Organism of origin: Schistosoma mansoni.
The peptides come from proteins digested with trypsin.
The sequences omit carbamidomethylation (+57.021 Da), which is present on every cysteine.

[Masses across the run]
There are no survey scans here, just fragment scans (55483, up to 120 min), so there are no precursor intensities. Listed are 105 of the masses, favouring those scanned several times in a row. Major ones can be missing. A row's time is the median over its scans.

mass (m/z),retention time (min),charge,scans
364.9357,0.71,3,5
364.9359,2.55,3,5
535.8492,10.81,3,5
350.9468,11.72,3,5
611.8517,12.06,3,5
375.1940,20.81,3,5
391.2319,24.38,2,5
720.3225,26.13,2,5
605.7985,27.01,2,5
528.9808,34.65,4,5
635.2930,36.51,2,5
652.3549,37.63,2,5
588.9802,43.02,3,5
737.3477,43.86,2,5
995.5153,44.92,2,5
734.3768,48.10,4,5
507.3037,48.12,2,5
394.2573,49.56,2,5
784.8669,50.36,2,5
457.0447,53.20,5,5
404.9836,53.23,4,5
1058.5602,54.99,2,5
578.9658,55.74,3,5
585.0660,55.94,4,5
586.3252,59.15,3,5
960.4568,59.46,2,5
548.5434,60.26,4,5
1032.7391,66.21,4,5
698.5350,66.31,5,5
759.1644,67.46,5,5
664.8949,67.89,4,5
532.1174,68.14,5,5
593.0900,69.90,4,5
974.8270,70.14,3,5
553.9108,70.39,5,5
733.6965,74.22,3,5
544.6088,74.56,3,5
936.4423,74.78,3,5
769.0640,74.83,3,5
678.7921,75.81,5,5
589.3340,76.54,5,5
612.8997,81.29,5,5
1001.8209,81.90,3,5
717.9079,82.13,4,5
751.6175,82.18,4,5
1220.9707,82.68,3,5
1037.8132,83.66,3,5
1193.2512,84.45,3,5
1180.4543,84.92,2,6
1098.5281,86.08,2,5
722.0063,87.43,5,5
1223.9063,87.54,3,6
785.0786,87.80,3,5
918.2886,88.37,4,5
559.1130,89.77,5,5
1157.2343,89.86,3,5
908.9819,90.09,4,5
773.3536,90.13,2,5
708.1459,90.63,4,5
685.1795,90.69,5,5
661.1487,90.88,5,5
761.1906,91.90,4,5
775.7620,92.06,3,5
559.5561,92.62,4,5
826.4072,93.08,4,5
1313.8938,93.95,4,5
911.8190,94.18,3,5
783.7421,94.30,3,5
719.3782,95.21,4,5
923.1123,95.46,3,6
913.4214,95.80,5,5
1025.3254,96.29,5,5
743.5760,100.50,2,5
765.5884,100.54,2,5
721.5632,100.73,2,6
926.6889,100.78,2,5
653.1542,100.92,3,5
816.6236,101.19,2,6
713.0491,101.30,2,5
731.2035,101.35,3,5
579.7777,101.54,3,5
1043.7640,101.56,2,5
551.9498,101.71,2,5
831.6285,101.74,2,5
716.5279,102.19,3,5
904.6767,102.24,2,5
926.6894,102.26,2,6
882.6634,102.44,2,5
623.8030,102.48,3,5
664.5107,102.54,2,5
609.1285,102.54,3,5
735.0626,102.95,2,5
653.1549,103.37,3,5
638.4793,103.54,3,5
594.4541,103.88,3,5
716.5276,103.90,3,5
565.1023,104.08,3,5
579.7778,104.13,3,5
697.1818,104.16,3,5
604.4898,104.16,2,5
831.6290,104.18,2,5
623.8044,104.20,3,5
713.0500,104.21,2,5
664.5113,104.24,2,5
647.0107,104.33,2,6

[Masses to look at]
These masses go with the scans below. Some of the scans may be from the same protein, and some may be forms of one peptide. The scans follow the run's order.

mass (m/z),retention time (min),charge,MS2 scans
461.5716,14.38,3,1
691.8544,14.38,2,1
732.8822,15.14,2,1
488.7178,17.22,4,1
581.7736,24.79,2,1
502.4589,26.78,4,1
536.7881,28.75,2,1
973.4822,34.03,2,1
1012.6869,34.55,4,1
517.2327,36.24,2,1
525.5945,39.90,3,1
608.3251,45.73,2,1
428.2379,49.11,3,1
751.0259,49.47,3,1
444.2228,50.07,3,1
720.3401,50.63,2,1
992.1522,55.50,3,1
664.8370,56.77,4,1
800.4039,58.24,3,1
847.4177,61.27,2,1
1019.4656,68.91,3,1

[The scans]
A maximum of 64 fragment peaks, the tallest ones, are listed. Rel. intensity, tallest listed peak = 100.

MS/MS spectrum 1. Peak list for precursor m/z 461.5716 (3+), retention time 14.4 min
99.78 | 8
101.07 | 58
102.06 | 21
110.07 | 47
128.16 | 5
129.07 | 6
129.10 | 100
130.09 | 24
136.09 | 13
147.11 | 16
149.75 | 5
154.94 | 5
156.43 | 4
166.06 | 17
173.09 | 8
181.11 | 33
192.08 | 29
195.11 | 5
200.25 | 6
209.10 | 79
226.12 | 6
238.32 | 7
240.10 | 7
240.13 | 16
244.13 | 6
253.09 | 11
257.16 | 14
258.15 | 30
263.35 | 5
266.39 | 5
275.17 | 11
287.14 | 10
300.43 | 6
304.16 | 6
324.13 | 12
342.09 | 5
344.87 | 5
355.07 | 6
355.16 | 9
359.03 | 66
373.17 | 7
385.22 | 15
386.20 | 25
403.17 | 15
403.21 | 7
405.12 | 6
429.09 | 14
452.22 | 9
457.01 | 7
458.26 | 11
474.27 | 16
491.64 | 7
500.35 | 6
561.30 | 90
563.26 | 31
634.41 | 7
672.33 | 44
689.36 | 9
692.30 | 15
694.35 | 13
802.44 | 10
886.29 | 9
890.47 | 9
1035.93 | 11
Putative peptide: AHDKELQSAQQK
Probability correct: 99%
Protein: Clathrin light chain (A0A3Q0KCU0)
Labelled peaks: {"Q immonium": 101.07, "E immonium": 102.06, "H immonium": 110.07, "y(1)-H2O": 129.10, "y(1)-NH3": 130.09, "y(1)": 147.11, "a(2)": 181.11, "b(2)": 209.10, "int DK": 244.13, "int HD": 253.09, "y(2)-H2O": 257.16, "y(2)-NH3": 258.15, "y(2)": 275.17, "int QSA": 287.14, "b(3)": 324.13, "int DKE-H2O": 355.16, "int DKE": 373.17, "y(3)-H2O": 385.22, "y(3)-NH3": 386.20, "b(4)": 452.22, "y(4)": 474.27, "y(5)": 561.30, "b(5)-H2O": 563.26, "y(6)-NH3": 672.33, "y(6)": 689.36, "b(6)": 694.35, "y(7)": 802.44}

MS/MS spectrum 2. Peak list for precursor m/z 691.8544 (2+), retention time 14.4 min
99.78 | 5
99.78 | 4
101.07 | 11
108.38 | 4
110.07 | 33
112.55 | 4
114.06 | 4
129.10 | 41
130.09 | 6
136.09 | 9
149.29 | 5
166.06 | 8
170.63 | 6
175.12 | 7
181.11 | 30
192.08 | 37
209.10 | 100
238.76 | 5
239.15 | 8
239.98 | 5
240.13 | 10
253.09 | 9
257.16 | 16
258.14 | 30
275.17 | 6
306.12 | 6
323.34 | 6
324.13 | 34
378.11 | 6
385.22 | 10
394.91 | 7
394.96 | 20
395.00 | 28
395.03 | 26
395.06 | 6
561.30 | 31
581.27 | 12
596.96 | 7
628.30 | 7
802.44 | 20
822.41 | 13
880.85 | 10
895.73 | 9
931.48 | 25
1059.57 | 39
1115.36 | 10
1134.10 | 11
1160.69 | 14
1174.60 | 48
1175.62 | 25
The same neutral mass as scan 1, in a different charge state and at about the same time. The peaks in common include that scan's b(2), b(3), y(2), y(5) and y(7).
Putative peptide: AHDKELQSAQQK
Probability correct: 99%
Protein: Clathrin light chain (A0A3Q0KCU0)
Labelled peaks: {"Q immonium": 101.07, "H immonium": 110.07, "y(1)-H2O": 129.10, "y(1)-NH3": 130.09, "a(2)": 181.11, "b(2)": 209.10, "int HD": 253.09, "y(2)-H2O": 257.16, "y(2)-NH3": 258.14, "y(2)": 275.17, "b(3)-H2O": 306.12, "b(3)": 324.13, "y(3)-H2O": 385.22, "y(5)": 561.30, "b(5)": 581.27, "y(7)": 802.44, "b(7)": 822.41, "y(8)": 931.48, "y(9)": 1059.57, "y(10)": 1174.60}

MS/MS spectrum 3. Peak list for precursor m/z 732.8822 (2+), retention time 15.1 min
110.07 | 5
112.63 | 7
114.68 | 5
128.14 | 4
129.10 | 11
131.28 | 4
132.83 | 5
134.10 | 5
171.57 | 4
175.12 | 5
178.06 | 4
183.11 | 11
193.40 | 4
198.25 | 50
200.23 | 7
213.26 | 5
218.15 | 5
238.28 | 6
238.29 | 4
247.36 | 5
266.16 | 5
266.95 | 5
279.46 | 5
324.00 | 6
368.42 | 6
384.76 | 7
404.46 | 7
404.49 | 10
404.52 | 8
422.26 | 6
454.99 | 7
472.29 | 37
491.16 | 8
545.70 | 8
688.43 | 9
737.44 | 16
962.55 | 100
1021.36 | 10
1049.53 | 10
Putative peptide: GNTTEPQHKPTVR
Probability correct: 90%
Protein: BAT2_N domain-containing protein (A0A5K4FG55)
Labelled peaks: {"H immonium": 110.07, "y(1)": 175.12, "y(4)": 472.29, "y(6)": 737.44, "y(8)": 962.55}

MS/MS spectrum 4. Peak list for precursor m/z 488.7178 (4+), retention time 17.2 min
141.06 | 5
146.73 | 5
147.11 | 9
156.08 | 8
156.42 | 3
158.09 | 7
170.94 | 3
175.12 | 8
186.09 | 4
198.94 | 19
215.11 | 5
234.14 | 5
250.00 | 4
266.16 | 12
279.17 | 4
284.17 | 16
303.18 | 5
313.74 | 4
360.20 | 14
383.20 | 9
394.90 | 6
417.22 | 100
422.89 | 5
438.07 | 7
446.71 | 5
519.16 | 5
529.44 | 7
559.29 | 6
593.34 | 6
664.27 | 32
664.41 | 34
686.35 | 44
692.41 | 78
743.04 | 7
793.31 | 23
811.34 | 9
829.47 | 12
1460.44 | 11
Putative peptide: DRYNDEKDGDGGAAAGGAGR
Probability correct: 90%
Protein: BAT2_N domain-containing protein (A0A5K4FG55)
Labelled peaks: {"y(1)-NH3": 158.09, "y(1)": 175.12, "int GGA": 186.09, "y(2)-NH3": 215.11, "y(3)": 303.18, "y(4)": 360.20, "y(5)": 417.22, "y(7)": 559.29, "b(5)": 664.27, "b(6)": 793.31}

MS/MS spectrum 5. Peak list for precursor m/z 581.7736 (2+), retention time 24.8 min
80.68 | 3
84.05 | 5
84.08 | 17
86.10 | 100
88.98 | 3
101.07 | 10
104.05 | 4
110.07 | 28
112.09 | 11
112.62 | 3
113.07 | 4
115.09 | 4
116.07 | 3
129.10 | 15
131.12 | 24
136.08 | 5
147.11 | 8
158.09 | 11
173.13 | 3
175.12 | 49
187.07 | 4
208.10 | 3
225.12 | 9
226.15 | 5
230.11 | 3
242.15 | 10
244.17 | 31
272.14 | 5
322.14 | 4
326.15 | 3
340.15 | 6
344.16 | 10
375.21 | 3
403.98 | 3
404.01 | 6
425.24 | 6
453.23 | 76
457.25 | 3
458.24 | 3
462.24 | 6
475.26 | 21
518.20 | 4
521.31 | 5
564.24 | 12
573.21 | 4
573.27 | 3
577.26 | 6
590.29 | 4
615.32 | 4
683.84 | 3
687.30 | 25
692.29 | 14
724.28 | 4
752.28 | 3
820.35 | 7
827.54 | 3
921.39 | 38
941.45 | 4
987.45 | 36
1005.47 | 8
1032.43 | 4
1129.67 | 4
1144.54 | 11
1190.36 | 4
Putative peptide: LQTQDDSMPK
Probability correct: 99%
Protein: non-specific serine/threonine protein kinase (A0A3Q0KEX1)
Labelled peaks: {"Q-NH3 immonium": 84.05, "K-NH3 immonium": 84.08, "L/I immonium": 86.10, "Q immonium": 101.07, "M immonium": 104.05, "y(1)-H2O": 129.10, "y(1)": 147.11, "b(2)-NH3": 225.12, "y(2)-H2O": 226.15, "b(2)": 242.15, "y(2)": 244.17, "y(3)": 375.21, "y(4)": 462.24, "y(5)": 577.26, "y(6)": 692.29, "y(7)": 820.35, "y(8)": 921.39, "y(9)-NH3": 1032.43}

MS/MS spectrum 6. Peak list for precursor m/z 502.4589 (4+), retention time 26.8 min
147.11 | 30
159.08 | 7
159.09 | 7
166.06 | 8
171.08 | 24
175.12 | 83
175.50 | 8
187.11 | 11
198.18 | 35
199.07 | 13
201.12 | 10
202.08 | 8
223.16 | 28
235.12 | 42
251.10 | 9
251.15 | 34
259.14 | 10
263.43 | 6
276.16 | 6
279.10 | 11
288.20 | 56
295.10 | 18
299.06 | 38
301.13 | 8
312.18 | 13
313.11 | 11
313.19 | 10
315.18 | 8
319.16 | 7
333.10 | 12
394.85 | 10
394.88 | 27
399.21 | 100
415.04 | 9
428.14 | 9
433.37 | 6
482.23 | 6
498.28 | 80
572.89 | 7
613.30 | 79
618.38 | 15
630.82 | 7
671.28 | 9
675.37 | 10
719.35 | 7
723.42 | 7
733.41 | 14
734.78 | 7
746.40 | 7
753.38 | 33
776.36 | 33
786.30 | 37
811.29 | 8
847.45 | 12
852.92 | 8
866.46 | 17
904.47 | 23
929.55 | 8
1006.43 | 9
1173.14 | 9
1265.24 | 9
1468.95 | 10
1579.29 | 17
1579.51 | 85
Putative peptide: ESNDPHYSADDYDVSHR
Probability correct: 90%
Protein: BAT2_N domain-containing protein (A0A5K4FG55)
Labelled peaks: {"y(1)": 175.12, "b(2)-H2O": 199.07, "y(2)": 312.18, "b(3)-H2O": 313.11, "y(3)": 399.21, "b(4)-H2O": 428.14, "y(4)": 498.28, "y(5)": 613.30, "y(6)": 776.36, "y(8)": 1006.43}

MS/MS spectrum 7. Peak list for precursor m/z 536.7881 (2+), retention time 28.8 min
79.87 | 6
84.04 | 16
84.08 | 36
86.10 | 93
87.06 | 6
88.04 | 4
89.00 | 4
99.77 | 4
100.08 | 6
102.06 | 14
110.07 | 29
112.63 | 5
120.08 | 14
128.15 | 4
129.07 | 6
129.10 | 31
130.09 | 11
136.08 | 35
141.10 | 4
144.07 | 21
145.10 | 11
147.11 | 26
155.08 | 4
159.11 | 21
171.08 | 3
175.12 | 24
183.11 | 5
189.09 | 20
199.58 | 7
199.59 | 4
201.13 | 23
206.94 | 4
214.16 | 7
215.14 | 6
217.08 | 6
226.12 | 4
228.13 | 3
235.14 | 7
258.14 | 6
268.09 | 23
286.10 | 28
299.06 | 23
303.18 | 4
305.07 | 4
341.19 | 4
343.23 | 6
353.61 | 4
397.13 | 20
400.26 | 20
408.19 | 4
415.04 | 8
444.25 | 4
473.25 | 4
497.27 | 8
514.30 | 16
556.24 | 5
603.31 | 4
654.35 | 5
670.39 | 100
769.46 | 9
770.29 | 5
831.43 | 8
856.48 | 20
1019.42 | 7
Putative peptide: DTSVGVNGPVK
Probability correct: 99%
Protein: BAT2_N domain-containing protein (A0A5K4FG55)
Labelled peaks: {"K-NH3 immonium": 84.08, "N immonium": 87.06, "a(1)": 88.04, "y(1)-H2O": 129.10, "y(1)-NH3": 130.09, "y(1)": 147.11, "a(2)": 189.09, "b(2)": 217.08, "b(3)-H2O": 286.10, "y(3)": 343.23, "y(4)": 400.26, "y(5)-NH3": 497.27, "y(5)": 514.30, "y(7)": 670.39, "y(8)": 769.46, "y(9)": 856.48}

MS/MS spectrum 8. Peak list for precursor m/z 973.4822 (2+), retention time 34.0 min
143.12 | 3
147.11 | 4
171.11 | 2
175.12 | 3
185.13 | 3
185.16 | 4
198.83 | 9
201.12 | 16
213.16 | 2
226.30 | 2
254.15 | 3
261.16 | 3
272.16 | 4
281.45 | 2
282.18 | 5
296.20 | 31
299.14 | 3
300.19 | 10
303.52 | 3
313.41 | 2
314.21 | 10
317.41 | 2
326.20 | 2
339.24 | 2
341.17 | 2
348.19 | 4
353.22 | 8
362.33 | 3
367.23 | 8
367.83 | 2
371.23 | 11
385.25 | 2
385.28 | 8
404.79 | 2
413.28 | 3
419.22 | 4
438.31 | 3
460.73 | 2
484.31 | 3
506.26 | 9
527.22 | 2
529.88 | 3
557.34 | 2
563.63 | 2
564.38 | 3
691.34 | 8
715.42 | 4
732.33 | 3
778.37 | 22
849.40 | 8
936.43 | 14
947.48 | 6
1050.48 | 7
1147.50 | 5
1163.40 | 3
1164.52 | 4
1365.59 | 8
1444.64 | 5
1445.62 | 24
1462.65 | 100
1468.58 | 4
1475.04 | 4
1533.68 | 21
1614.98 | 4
Putative peptide: LSLVAPSNNNSASGQSASNK
Probability correct: 99%
Protein: non-specific serine/threonine protein kinase (A0A3Q0KEX1)
Labelled peaks: {"int VA-CO": 143.12, "y(1)": 147.11, "int VA": 171.11, "int LV-CO": 185.16, "b(2)": 201.12, "int LV": 213.16, "y(2)": 261.16, "int SLV-H2O": 282.18, "b(3)-H2O": 296.20, "int PSN": 299.14, "int SLV": 300.19, "b(3)": 314.21, "y(3)": 348.19, "int SLVA": 371.23, "a(4)": 385.28, "b(4)": 413.28, "y(4)": 419.22, "b(5)": 484.31, "y(5)": 506.26, "int PSNNN": 527.22, "y(7)": 691.34, "y(8)": 778.37, "y(9)": 849.40, "y(10)": 936.43, "y(11)": 1050.48, "y(12)-NH3": 1147.50, "y(12)": 1164.52, "y(14)": 1365.59, "y(15)-H2O": 1444.64, "y(15)-NH3": 1445.62, "y(15)": 1462.65, "y(16)": 1533.68}

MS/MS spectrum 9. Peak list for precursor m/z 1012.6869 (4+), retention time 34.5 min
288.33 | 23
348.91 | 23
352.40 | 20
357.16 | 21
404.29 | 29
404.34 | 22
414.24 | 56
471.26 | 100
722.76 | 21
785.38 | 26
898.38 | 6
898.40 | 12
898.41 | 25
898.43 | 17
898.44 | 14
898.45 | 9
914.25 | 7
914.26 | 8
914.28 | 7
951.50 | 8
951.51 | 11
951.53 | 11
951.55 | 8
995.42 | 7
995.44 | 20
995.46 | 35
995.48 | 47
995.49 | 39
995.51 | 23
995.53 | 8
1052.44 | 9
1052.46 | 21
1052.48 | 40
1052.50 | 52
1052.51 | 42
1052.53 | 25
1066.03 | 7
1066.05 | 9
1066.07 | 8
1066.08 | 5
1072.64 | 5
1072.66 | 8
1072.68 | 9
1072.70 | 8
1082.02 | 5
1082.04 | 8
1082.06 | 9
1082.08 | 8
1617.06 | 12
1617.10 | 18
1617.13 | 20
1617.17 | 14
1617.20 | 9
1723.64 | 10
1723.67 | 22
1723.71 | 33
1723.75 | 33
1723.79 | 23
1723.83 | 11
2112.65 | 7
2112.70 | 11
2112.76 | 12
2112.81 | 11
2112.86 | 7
Putative peptide: no reliable match

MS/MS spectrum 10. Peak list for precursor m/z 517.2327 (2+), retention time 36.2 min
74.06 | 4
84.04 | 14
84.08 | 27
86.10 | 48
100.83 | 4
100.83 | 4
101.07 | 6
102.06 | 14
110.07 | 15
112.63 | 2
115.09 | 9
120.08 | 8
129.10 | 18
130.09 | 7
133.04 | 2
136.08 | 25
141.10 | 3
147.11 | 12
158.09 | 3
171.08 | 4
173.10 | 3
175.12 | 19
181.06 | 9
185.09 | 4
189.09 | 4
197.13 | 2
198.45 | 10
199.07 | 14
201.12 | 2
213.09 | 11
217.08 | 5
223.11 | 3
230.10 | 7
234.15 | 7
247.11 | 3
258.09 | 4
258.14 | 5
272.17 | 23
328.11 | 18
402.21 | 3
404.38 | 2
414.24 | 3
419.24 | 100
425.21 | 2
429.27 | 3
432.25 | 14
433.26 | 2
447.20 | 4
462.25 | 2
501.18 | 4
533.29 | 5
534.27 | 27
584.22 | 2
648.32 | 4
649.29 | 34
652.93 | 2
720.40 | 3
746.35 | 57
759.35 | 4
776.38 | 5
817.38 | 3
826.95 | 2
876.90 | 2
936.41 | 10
Putative peptide: ESAPDDPFR
Probability correct: 99%
Protein: non-specific serine/threonine protein kinase (A0A3Q0KEX1)
Labelled peaks: {"E-H2O immonium": 84.04, "a(1)": 102.06, "F immonium": 120.08, "y(1)-NH3": 158.09, "y(1)": 175.12, "int PD-CO": 185.09, "a(2)": 189.09, "b(2)-H2O": 199.07, "int PD": 213.09, "b(2)": 217.08, "int PDD": 328.11, "y(3)-NH3": 402.21, "y(3)": 419.24, "y(4)": 534.27, "y(5)": 649.29, "y(6)": 746.35, "y(7)": 817.38}

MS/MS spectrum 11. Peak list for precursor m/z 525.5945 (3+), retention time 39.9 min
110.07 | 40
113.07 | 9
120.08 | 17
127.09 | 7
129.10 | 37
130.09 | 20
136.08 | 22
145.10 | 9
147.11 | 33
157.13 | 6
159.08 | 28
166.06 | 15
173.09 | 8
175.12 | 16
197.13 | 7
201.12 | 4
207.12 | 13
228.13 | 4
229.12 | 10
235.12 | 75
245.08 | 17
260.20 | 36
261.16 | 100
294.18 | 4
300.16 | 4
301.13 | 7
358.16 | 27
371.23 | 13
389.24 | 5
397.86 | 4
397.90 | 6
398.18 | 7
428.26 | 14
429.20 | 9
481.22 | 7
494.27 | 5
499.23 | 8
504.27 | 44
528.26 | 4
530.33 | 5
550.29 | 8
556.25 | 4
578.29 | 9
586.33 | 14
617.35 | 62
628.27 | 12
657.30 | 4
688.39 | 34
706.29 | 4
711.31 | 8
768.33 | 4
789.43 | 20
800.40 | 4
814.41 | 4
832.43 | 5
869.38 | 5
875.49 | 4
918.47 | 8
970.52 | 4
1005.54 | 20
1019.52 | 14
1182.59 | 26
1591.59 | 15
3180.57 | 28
Putative peptide: SAPHYTETALDEIK
Probability correct: 99%
Protein: non-specific serine/threonine protein kinase (A0A3Q0KEX1)
Labelled peaks: {"H immonium": 110.07, "y(1)-H2O": 129.10, "y(1)-NH3": 130.09, "Y immonium": 136.08, "int TA-CO": 145.10, "y(1)": 147.11, "b(2)": 159.08, "int TA": 173.09, "int LD-CO": 201.12, "int PH-CO": 207.12, "a(3)": 228.13, "int LD": 229.12, "int PH": 235.12, "int DE": 245.08, "y(2)": 260.20, "int ALD": 300.16, "int HY": 301.13, "int LDE": 358.16, "y(3)-H2O": 371.23, "y(3)": 389.24, "int PHY": 398.18, "int ALDE": 429.20, "int PHYT": 499.23, "y(4)": 504.27, "a(5)": 528.26, "b(5)": 556.25, "y(5)": 617.35, "int PHYTE": 628.27, "b(6)": 657.30, "y(6)": 688.39, "b(7)-H2O": 768.33, "y(7)": 789.43, "b(8)-H2O": 869.38, "y(8)": 918.47, "y(9)": 1019.52, "y(10)": 1182.59}

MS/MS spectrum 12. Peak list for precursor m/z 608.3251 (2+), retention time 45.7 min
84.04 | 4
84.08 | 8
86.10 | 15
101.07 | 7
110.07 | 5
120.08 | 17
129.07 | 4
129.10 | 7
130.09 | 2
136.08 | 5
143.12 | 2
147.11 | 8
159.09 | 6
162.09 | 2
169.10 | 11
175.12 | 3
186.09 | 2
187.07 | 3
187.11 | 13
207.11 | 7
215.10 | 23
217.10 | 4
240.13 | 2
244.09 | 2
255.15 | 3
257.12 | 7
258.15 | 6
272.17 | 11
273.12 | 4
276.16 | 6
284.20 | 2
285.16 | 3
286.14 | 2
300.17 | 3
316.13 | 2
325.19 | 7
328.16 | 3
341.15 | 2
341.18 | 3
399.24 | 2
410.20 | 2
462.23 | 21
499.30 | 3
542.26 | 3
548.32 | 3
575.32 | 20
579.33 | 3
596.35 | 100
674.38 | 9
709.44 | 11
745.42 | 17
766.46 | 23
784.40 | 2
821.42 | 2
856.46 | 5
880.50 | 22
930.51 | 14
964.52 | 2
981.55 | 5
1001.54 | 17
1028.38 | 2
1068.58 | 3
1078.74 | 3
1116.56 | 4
Putative peptide: VDAGQAVLWEK
Probability correct: 99%
Protein: Clathrin light chain (A0A3Q0KCU0)
Labelled peaks: {"E-H2O immonium": 84.04, "K-NH3 immonium": 84.08, "L/I immonium": 86.10, "Q immonium": 101.07, "y(1)-H2O": 129.10, "y(1)-NH3": 130.09, "y(1)": 147.11, "W immonium": 159.09, "a(2)": 187.11, "b(2)": 215.10, "int DAG": 244.09, "int AGQ": 257.12, "a(3)": 258.15, "y(2)": 276.16, "int AVL": 284.20, "b(3)": 286.14, "int AGQA": 328.16, "int VLW": 399.24, "y(3)": 462.23, "b(6)": 542.26, "y(4)": 575.32, "y(5)": 674.38, "y(6)": 745.42, "y(7)-NH3": 856.46, "y(8)": 930.51, "y(9)": 1001.54, "y(10)": 1116.56}

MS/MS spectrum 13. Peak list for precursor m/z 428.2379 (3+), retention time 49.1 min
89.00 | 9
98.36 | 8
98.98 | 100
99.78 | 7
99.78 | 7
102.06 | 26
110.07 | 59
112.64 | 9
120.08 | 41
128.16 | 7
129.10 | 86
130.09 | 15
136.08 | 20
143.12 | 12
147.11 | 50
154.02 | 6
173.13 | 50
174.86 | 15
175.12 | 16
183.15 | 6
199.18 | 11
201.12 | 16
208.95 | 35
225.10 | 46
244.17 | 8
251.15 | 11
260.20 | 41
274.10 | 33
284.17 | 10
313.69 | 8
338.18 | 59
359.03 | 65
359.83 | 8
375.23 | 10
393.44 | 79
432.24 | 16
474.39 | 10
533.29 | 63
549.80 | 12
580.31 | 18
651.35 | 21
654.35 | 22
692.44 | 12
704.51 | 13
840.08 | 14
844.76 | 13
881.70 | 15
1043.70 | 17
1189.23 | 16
Putative peptide: SHLLEAVTGDLK
Probability correct: 99%
Protein: BAT2_N domain-containing protein (A0A5K4FG55)
Labelled peaks: {"E immonium": 102.06, "H immonium": 110.07, "y(1)-H2O": 129.10, "y(1)-NH3": 130.09, "y(1)": 147.11, "b(2)": 225.10, "y(2)": 260.20, "int TGD": 274.10, "b(3)": 338.18, "y(3)": 375.23, "y(4)": 432.24, "y(5)": 533.29, "b(5)": 580.31, "b(6)": 651.35}

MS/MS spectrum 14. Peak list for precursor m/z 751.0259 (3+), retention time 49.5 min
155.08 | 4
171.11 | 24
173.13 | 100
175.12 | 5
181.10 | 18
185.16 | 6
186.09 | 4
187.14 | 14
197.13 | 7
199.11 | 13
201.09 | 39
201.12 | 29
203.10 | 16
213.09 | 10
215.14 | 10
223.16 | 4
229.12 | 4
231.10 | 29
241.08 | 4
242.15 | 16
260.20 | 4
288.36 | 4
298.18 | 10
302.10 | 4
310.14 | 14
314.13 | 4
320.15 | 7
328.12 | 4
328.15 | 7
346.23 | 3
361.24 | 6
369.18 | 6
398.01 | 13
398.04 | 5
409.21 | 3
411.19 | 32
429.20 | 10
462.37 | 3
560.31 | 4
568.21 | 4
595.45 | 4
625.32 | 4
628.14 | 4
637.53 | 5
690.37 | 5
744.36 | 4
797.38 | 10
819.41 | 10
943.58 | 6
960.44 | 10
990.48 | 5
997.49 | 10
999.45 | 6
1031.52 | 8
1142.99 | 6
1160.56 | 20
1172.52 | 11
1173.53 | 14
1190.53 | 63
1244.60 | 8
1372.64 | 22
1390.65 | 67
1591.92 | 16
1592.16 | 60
Putative peptide: TVSETITHQYTEPTETLTEA
Probability correct: 90%
Protein: non-specific serine/threonine protein kinase (A0A3Q0KEX1)
Labelled peaks: {"a(2)": 173.13, "y(2)-H2O": 201.09, "b(2)": 201.12, "int TEP-H2O": 310.14, "y(3)": 320.15, "int TEP": 328.15, "int TEPT": 429.20, "b(9)": 997.49, "b(10)": 1160.56, "b(12)-H2O": 1372.64, "b(12)": 1390.65}

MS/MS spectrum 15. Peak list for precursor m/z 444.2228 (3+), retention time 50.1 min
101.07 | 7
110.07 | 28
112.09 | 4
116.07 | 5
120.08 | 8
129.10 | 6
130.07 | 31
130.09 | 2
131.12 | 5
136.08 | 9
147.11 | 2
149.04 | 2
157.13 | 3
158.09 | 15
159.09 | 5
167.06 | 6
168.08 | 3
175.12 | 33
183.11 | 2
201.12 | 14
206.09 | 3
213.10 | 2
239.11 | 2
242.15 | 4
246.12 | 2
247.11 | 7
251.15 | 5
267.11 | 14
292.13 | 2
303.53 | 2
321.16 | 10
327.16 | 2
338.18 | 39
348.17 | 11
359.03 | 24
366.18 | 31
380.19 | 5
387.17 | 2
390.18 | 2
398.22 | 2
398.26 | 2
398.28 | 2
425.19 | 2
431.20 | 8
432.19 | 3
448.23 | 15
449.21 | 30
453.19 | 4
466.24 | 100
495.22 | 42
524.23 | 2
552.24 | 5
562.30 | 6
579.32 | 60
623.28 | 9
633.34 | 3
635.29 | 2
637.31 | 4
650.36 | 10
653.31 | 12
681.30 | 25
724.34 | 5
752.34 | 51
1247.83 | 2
Putative peptide: DLHEWALQYR
Probability correct: 99%
Protein: Clathrin light chain (A0A3Q0KCU0)
Labelled peaks: {"Q immonium": 101.07, "H immonium": 110.07, "R-NH3 immonium": 112.09, "Y immonium": 136.08, "y(1)-NH3": 158.09, "W immonium": 159.09, "y(1)": 175.12, "a(2)": 201.12, "int HE-CO": 239.11, "int LQ": 242.15, "int LH": 251.15, "int HE": 267.11, "int QY": 292.13, "y(2)-NH3": 321.16, "y(2)": 338.18, "b(3)-H2O": 348.17, "b(3)": 366.18, "int LHE": 380.19, "int EWA": 387.17, "y(3)-H2O": 448.23, "y(3)-NH3": 449.21, "int HEW": 453.19, "y(3)": 466.24, "b(4)": 495.22, "int HEWA": 524.23, "y(4)-NH3": 562.30, "y(4)": 579.32, "y(5)-NH3": 633.34, "y(5)": 650.36, "a(5)": 653.31, "b(5)": 681.30, "a(6)": 724.34, "b(6)": 752.34}

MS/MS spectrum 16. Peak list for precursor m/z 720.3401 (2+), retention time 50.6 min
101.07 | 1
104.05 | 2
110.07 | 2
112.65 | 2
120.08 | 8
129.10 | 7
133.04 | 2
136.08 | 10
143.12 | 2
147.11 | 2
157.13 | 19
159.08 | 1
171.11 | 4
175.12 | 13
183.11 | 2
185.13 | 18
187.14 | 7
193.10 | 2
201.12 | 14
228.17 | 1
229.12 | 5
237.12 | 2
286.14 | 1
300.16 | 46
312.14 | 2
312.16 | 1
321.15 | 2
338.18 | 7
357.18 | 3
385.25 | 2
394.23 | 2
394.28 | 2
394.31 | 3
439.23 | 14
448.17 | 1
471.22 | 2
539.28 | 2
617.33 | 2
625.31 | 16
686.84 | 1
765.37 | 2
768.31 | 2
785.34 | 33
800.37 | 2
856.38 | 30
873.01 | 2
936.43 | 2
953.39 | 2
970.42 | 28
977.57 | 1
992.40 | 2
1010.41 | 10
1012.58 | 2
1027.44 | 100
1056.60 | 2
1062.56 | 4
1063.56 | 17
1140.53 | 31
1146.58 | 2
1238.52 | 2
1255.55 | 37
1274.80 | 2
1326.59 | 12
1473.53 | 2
Putative peptide: IADLGNACWTYR
Probability correct: 99%
Protein: non-specific serine/threonine protein kinase (A0A3Q0KEX1)
Labelled peaks: {"C(cam) immonium": 133.04, "Y immonium": 136.08, "int LG-CO": 143.12, "a(2)": 157.13, "int LG": 171.11, "y(1)": 175.12, "b(2)": 185.13, "int DL-CO": 201.12, "int DL": 229.12, "int DLG": 286.14, "b(3)": 300.16, "y(2)-NH3": 321.15, "y(2)": 338.18, "int ADLG": 357.18, "y(3)": 439.23, "int CWT": 448.17, "y(4)": 625.31, "y(5)-NH3": 768.31, "y(5)": 785.34, "y(6)": 856.38, "y(7)-NH3": 953.39, "y(7)": 970.42, "y(8)-NH3": 1010.41, "y(8)": 1027.44, "y(9)": 1140.53, "y(10)-NH3": 1238.52, "y(10)": 1255.55, "y(11)": 1326.59}

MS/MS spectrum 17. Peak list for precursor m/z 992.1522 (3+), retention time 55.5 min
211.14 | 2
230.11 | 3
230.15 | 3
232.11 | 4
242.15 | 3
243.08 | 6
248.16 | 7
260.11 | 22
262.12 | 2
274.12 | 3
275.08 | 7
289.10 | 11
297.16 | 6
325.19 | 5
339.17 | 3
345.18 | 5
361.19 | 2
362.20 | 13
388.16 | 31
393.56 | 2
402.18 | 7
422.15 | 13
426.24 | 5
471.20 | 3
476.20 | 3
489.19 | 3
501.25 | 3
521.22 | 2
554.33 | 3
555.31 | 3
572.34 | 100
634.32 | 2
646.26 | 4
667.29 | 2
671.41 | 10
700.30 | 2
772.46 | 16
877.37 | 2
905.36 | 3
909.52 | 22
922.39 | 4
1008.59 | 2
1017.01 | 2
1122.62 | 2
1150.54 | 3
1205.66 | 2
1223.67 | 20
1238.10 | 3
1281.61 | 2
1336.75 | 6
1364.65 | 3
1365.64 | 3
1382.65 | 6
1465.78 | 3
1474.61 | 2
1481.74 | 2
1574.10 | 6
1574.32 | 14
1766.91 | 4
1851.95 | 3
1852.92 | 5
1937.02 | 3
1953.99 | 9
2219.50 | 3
Putative peptide: VCQLCNFVTSGNEEITNVHTVPINTK
Probability correct: 99%
Protein: Clathrin light chain (A0A3Q0KCU0)
Labelled peaks: {"int PI": 211.14, "y(2)-H2O": 230.15, "a(2)": 232.11, "int QL": 242.15, "y(2)": 248.16, "b(2)": 260.11, "int NF": 262.12, "int LC": 274.12, "int CN": 275.08, "int CQ": 289.10, "int PIN": 325.19, "y(3)-NH3": 345.18, "int NFV": 361.19, "y(3)": 362.20, "b(3)": 388.16, "int CQL": 402.18, "int CNF": 422.15, "int PINT": 426.24, "b(4)": 501.25, "int CNFV": 521.22, "y(5)-H2O": 554.33, "y(5)-NH3": 555.31, "y(5)": 572.34, "y(6)": 671.41, "y(7)": 772.46, "b(7)-NH3": 905.36, "y(8)": 909.52, "b(7)": 922.39, "y(9)": 1008.59, "y(10)": 1122.62, "y(11)-H2O": 1205.66, "y(11)": 1223.67, "y(12)": 1336.75, "y(18)": 1953.99}

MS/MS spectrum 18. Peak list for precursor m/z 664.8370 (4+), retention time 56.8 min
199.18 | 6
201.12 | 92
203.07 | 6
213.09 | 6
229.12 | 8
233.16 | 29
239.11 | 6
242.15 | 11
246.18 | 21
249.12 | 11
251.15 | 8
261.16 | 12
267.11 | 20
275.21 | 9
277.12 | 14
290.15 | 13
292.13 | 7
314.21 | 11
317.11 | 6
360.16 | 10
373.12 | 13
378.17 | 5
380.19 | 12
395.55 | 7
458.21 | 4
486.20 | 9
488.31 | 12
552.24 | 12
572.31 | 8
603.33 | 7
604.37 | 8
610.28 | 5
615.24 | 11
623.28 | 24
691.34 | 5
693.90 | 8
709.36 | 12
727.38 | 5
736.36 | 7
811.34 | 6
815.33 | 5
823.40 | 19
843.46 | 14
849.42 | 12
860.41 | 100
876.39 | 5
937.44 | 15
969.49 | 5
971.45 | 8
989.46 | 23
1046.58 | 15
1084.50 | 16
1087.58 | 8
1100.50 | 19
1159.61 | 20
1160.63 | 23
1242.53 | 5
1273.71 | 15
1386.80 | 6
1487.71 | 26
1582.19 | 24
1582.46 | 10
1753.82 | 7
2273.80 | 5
Putative peptide: SLLFETVIHEPDASKEPCDIEVK
Probability correct: 90%
Protein: non-specific serine/threonine protein kinase (A0A3Q0KEX1)
Labelled peaks: {"b(2)": 201.12, "y(2)": 246.18, "b(3)": 314.21, "int FET-H2O": 360.16, "int PCD": 373.12, "int FET": 378.17, "int IHE": 380.19, "int PCDI": 486.20, "y(4)": 488.31, "b(5)-H2O": 572.31, "y(5)": 603.33, "int PCDIE": 615.24, "b(12)++": 691.34, "y(7)": 860.41, "y(8)-H2O": 971.45, "y(8)": 989.46, "y(13)": 1487.71, "y(15)": 1753.82}
Probably mixed in: DSNYQLLNSVQQSLEKK (3+), giving b(2) 203.07, y(2) 275.21, b(3) 317.11, y(5) 604.37, y(9) 1046.58, y(10) 1160.63, y(11) 1273.71, y(12) 1386.80

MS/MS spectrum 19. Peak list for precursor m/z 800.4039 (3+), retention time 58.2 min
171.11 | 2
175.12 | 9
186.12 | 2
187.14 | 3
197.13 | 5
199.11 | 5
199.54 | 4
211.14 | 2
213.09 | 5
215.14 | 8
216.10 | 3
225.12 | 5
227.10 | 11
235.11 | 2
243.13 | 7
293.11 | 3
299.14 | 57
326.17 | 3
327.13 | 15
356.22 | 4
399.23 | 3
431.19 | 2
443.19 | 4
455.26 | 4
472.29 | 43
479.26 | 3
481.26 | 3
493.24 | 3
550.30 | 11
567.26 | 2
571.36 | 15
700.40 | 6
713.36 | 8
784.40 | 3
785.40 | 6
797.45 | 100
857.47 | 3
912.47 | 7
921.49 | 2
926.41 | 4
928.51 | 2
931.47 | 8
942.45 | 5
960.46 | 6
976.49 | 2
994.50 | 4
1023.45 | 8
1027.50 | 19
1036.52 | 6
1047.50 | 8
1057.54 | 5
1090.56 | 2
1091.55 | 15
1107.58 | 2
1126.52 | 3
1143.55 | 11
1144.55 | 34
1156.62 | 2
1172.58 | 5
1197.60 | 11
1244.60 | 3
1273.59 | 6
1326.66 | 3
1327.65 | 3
Putative peptide: LTLDSTNSQIEGIDDPEVPTVR
Probability correct: 99%
Protein: BAT2_N domain-containing protein (A0A5K4FG55)
Labelled peaks: {"int GI": 171.11, "y(1)": 175.12, "a(2)": 187.14, "b(2)-H2O": 197.13, "int PT": 199.11, "int DP": 213.09, "b(2)": 215.14, "int TN": 216.10, "int IE-H2O": 225.12, "int PE": 227.10, "int IE": 243.13, "int PEV": 326.17, "y(7)++": 399.23, "y(4)-NH3": 455.26, "y(4)": 472.29, "y(5)": 571.36, "y(6)": 700.40, "y(14)++": 784.40, "y(7)": 797.45, "y(8)": 912.47, "b(9)-H2O": 942.45, "b(9)": 960.46, "y(9)": 1027.50, "y(21)++": 1143.55, "y(11)": 1197.60, "y(12)": 1326.66}
Probably mixed in: YYEPDFAYANFAK (2+), giving b(2) 327.13, y(4) 479.26, y(5) 550.30, y(6) 713.36, y(8) 931.47

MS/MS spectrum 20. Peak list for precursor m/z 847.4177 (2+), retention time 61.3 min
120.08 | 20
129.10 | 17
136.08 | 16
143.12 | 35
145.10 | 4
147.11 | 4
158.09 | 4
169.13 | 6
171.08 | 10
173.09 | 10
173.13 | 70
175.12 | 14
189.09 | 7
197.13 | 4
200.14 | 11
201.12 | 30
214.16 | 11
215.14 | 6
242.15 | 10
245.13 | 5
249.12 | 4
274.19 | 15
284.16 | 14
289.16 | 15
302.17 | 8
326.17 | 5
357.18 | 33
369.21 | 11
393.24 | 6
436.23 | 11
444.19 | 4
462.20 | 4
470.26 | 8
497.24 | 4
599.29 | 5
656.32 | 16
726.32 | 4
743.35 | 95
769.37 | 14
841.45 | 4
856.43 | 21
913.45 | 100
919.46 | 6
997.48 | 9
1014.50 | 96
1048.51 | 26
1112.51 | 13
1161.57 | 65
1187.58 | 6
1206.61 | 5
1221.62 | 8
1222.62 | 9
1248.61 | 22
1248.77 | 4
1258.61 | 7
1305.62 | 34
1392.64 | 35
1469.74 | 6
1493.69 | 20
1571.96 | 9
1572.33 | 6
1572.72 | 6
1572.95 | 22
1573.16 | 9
Putative peptide: SITSGSFTGISGYFGGR
Probability correct: 90%
Protein: BAT2_N domain-containing protein (A0A5K4FG55)
Labelled peaks: {"F immonium": 120.08, "Y immonium": 136.08, "y(1)-NH3": 158.09, "int TS-H2O": 171.08, "a(2)": 173.13, "y(1)": 175.12, "int TS": 189.09, "int IT-H2O": 197.13, "b(2)": 201.12, "int IT": 215.14, "int FT": 249.12, "b(3)-H2O": 284.16, "y(3)": 289.16, "b(3)": 302.17, "y(4)": 436.23, "y(5)": 599.29, "y(6)": 656.32, "y(7)-NH3": 726.32, "y(7)": 743.35, "y(8)": 856.43, "y(9)": 913.45, "y(10)-NH3": 997.48, "y(10)": 1014.50, "y(11)": 1161.57, "y(12)": 1248.61, "b(13)": 1258.61, "y(13)": 1305.62, "y(14)": 1392.64, "y(15)": 1493.69}

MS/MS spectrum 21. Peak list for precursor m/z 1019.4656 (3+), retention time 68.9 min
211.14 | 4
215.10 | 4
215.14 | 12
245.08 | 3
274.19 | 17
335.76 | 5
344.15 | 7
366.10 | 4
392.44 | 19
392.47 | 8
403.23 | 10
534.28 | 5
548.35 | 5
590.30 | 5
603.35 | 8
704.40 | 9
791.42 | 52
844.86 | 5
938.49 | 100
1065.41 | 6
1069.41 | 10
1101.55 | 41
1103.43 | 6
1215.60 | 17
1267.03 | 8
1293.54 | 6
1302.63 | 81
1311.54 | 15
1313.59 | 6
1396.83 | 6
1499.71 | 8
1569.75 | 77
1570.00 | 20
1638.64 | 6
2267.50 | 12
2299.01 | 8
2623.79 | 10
Putative peptide: EIDNESHNSGLDVEDVSNYFSTSLEVR picked at isotope +1
Probability correct: 90%
Protein: non-specific serine/threonine protein kinase (A0A3Q0KEX1)
Labelled peaks: {"int DV": 215.10, "a(2)": 215.14, "int ED": 245.08, "y(2)": 274.19, "int DVE": 344.15, "y(3)": 403.23, "y(5)": 603.35, "y(6)": 704.40, "y(7)": 791.42, "y(8)": 938.49, "y(9)": 1101.55, "y(10)": 1215.60, "b(12)-H2O": 1293.54, "y(11)": 1302.63, "b(12)": 1311.54, "y(13)-NH3": 1499.71}

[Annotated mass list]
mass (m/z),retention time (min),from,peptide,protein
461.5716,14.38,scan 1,AHDKELQSAQQK,Clathrin light chain (A0A3Q0KCU0)
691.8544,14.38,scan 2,AHDKELQSAQQK,Clathrin light chain (A0A3Q0KCU0)
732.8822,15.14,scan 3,GNTTEPQHKPTVR,BAT2_N domain-containing protein (A0A5K4FG55)
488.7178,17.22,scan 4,DRYNDEKDGDGGAAAGGAGR,BAT2_N domain-containing protein (A0A5K4FG55)
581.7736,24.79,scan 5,LQTQDDSMPK,non-specific serine/threonine protein kinase (A0A3Q0KEX1)
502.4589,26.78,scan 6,ESNDPHYSADDYDVSHR,BAT2_N domain-containing protein (A0A5K4FG55)
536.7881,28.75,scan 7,DTSVGVNGPVK,BAT2_N domain-containing protein (A0A5K4FG55)
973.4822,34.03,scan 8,LSLVAPSNNNSASGQSASNK,non-specific serine/threonine protein kinase (A0A3Q0KEX1)
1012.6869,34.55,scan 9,not assigned,-
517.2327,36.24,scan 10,ESAPDDPFR,non-specific serine/threonine protein kinase (A0A3Q0KEX1)
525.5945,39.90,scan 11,SAPHYTETALDEIK,non-specific serine/threonine protein kinase (A0A3Q0KEX1)
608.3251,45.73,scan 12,VDAGQAVLWEK,Clathrin light chain (A0A3Q0KCU0)
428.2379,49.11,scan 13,SHLLEAVTGDLK,BAT2_N domain-containing protein (A0A5K4FG55)
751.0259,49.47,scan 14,TVSETITHQYTEPTETLTEA,non-specific serine/threonine protein kinase (A0A3Q0KEX1)
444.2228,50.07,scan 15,DLHEWALQYR,Clathrin light chain (A0A3Q0KCU0)
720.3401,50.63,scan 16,IADLGNACWTYR,non-specific serine/threonine protein kinase (A0A3Q0KEX1)
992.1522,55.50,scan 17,VCQLCNFVTSGNEEITNVHTVPINTK,Clathrin light chain (A0A3Q0KCU0)
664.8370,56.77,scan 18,SLLFETVIHEPDASKEPCDIEVK,non-specific serine/threonine protein kinase (A0A3Q0KEX1)
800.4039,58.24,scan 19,LTLDSTNSQIEGIDDPEVPTVR,BAT2_N domain-containing protein (A0A5K4FG55)
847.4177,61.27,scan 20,SITSGSFTGISGYFGGR,BAT2_N domain-containing protein (A0A5K4FG55)
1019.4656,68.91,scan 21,EIDNESHNSGLDVEDVSNYFSTSLEVR picked at isotope +1,non-specific serine/threonine protein kinase (A0A3Q0KEX1)

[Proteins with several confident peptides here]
- Scans 1, 2, 12, 15 and 17: 4 peptides of Clathrin light chain (A0A3Q0KCU0). These scans cover residues 80-89, 101-112 and 123-159 of its 189 residues.
- Scans 3, 4, 6, 7, 13, 19 and 20: 7 peptides of BAT2_N domain-containing protein (A0A5K4FG55). These scans cover residues 25-37, 150-160, 832-843, 849-865, 1091-1107, 1222-1243 and 1305-1324 of its 2463 residues.
- Scans 5, 8, 10, 11, 14, 16, 18 and 21: 8 peptides of non-specific serine/threonine protein kinase (A0A3Q0KEX1). These scans cover residues 42-51, 138-151, 158-166, 559-578, 581-615, 1118-1144 and 1177-1196 of its 1196 residues.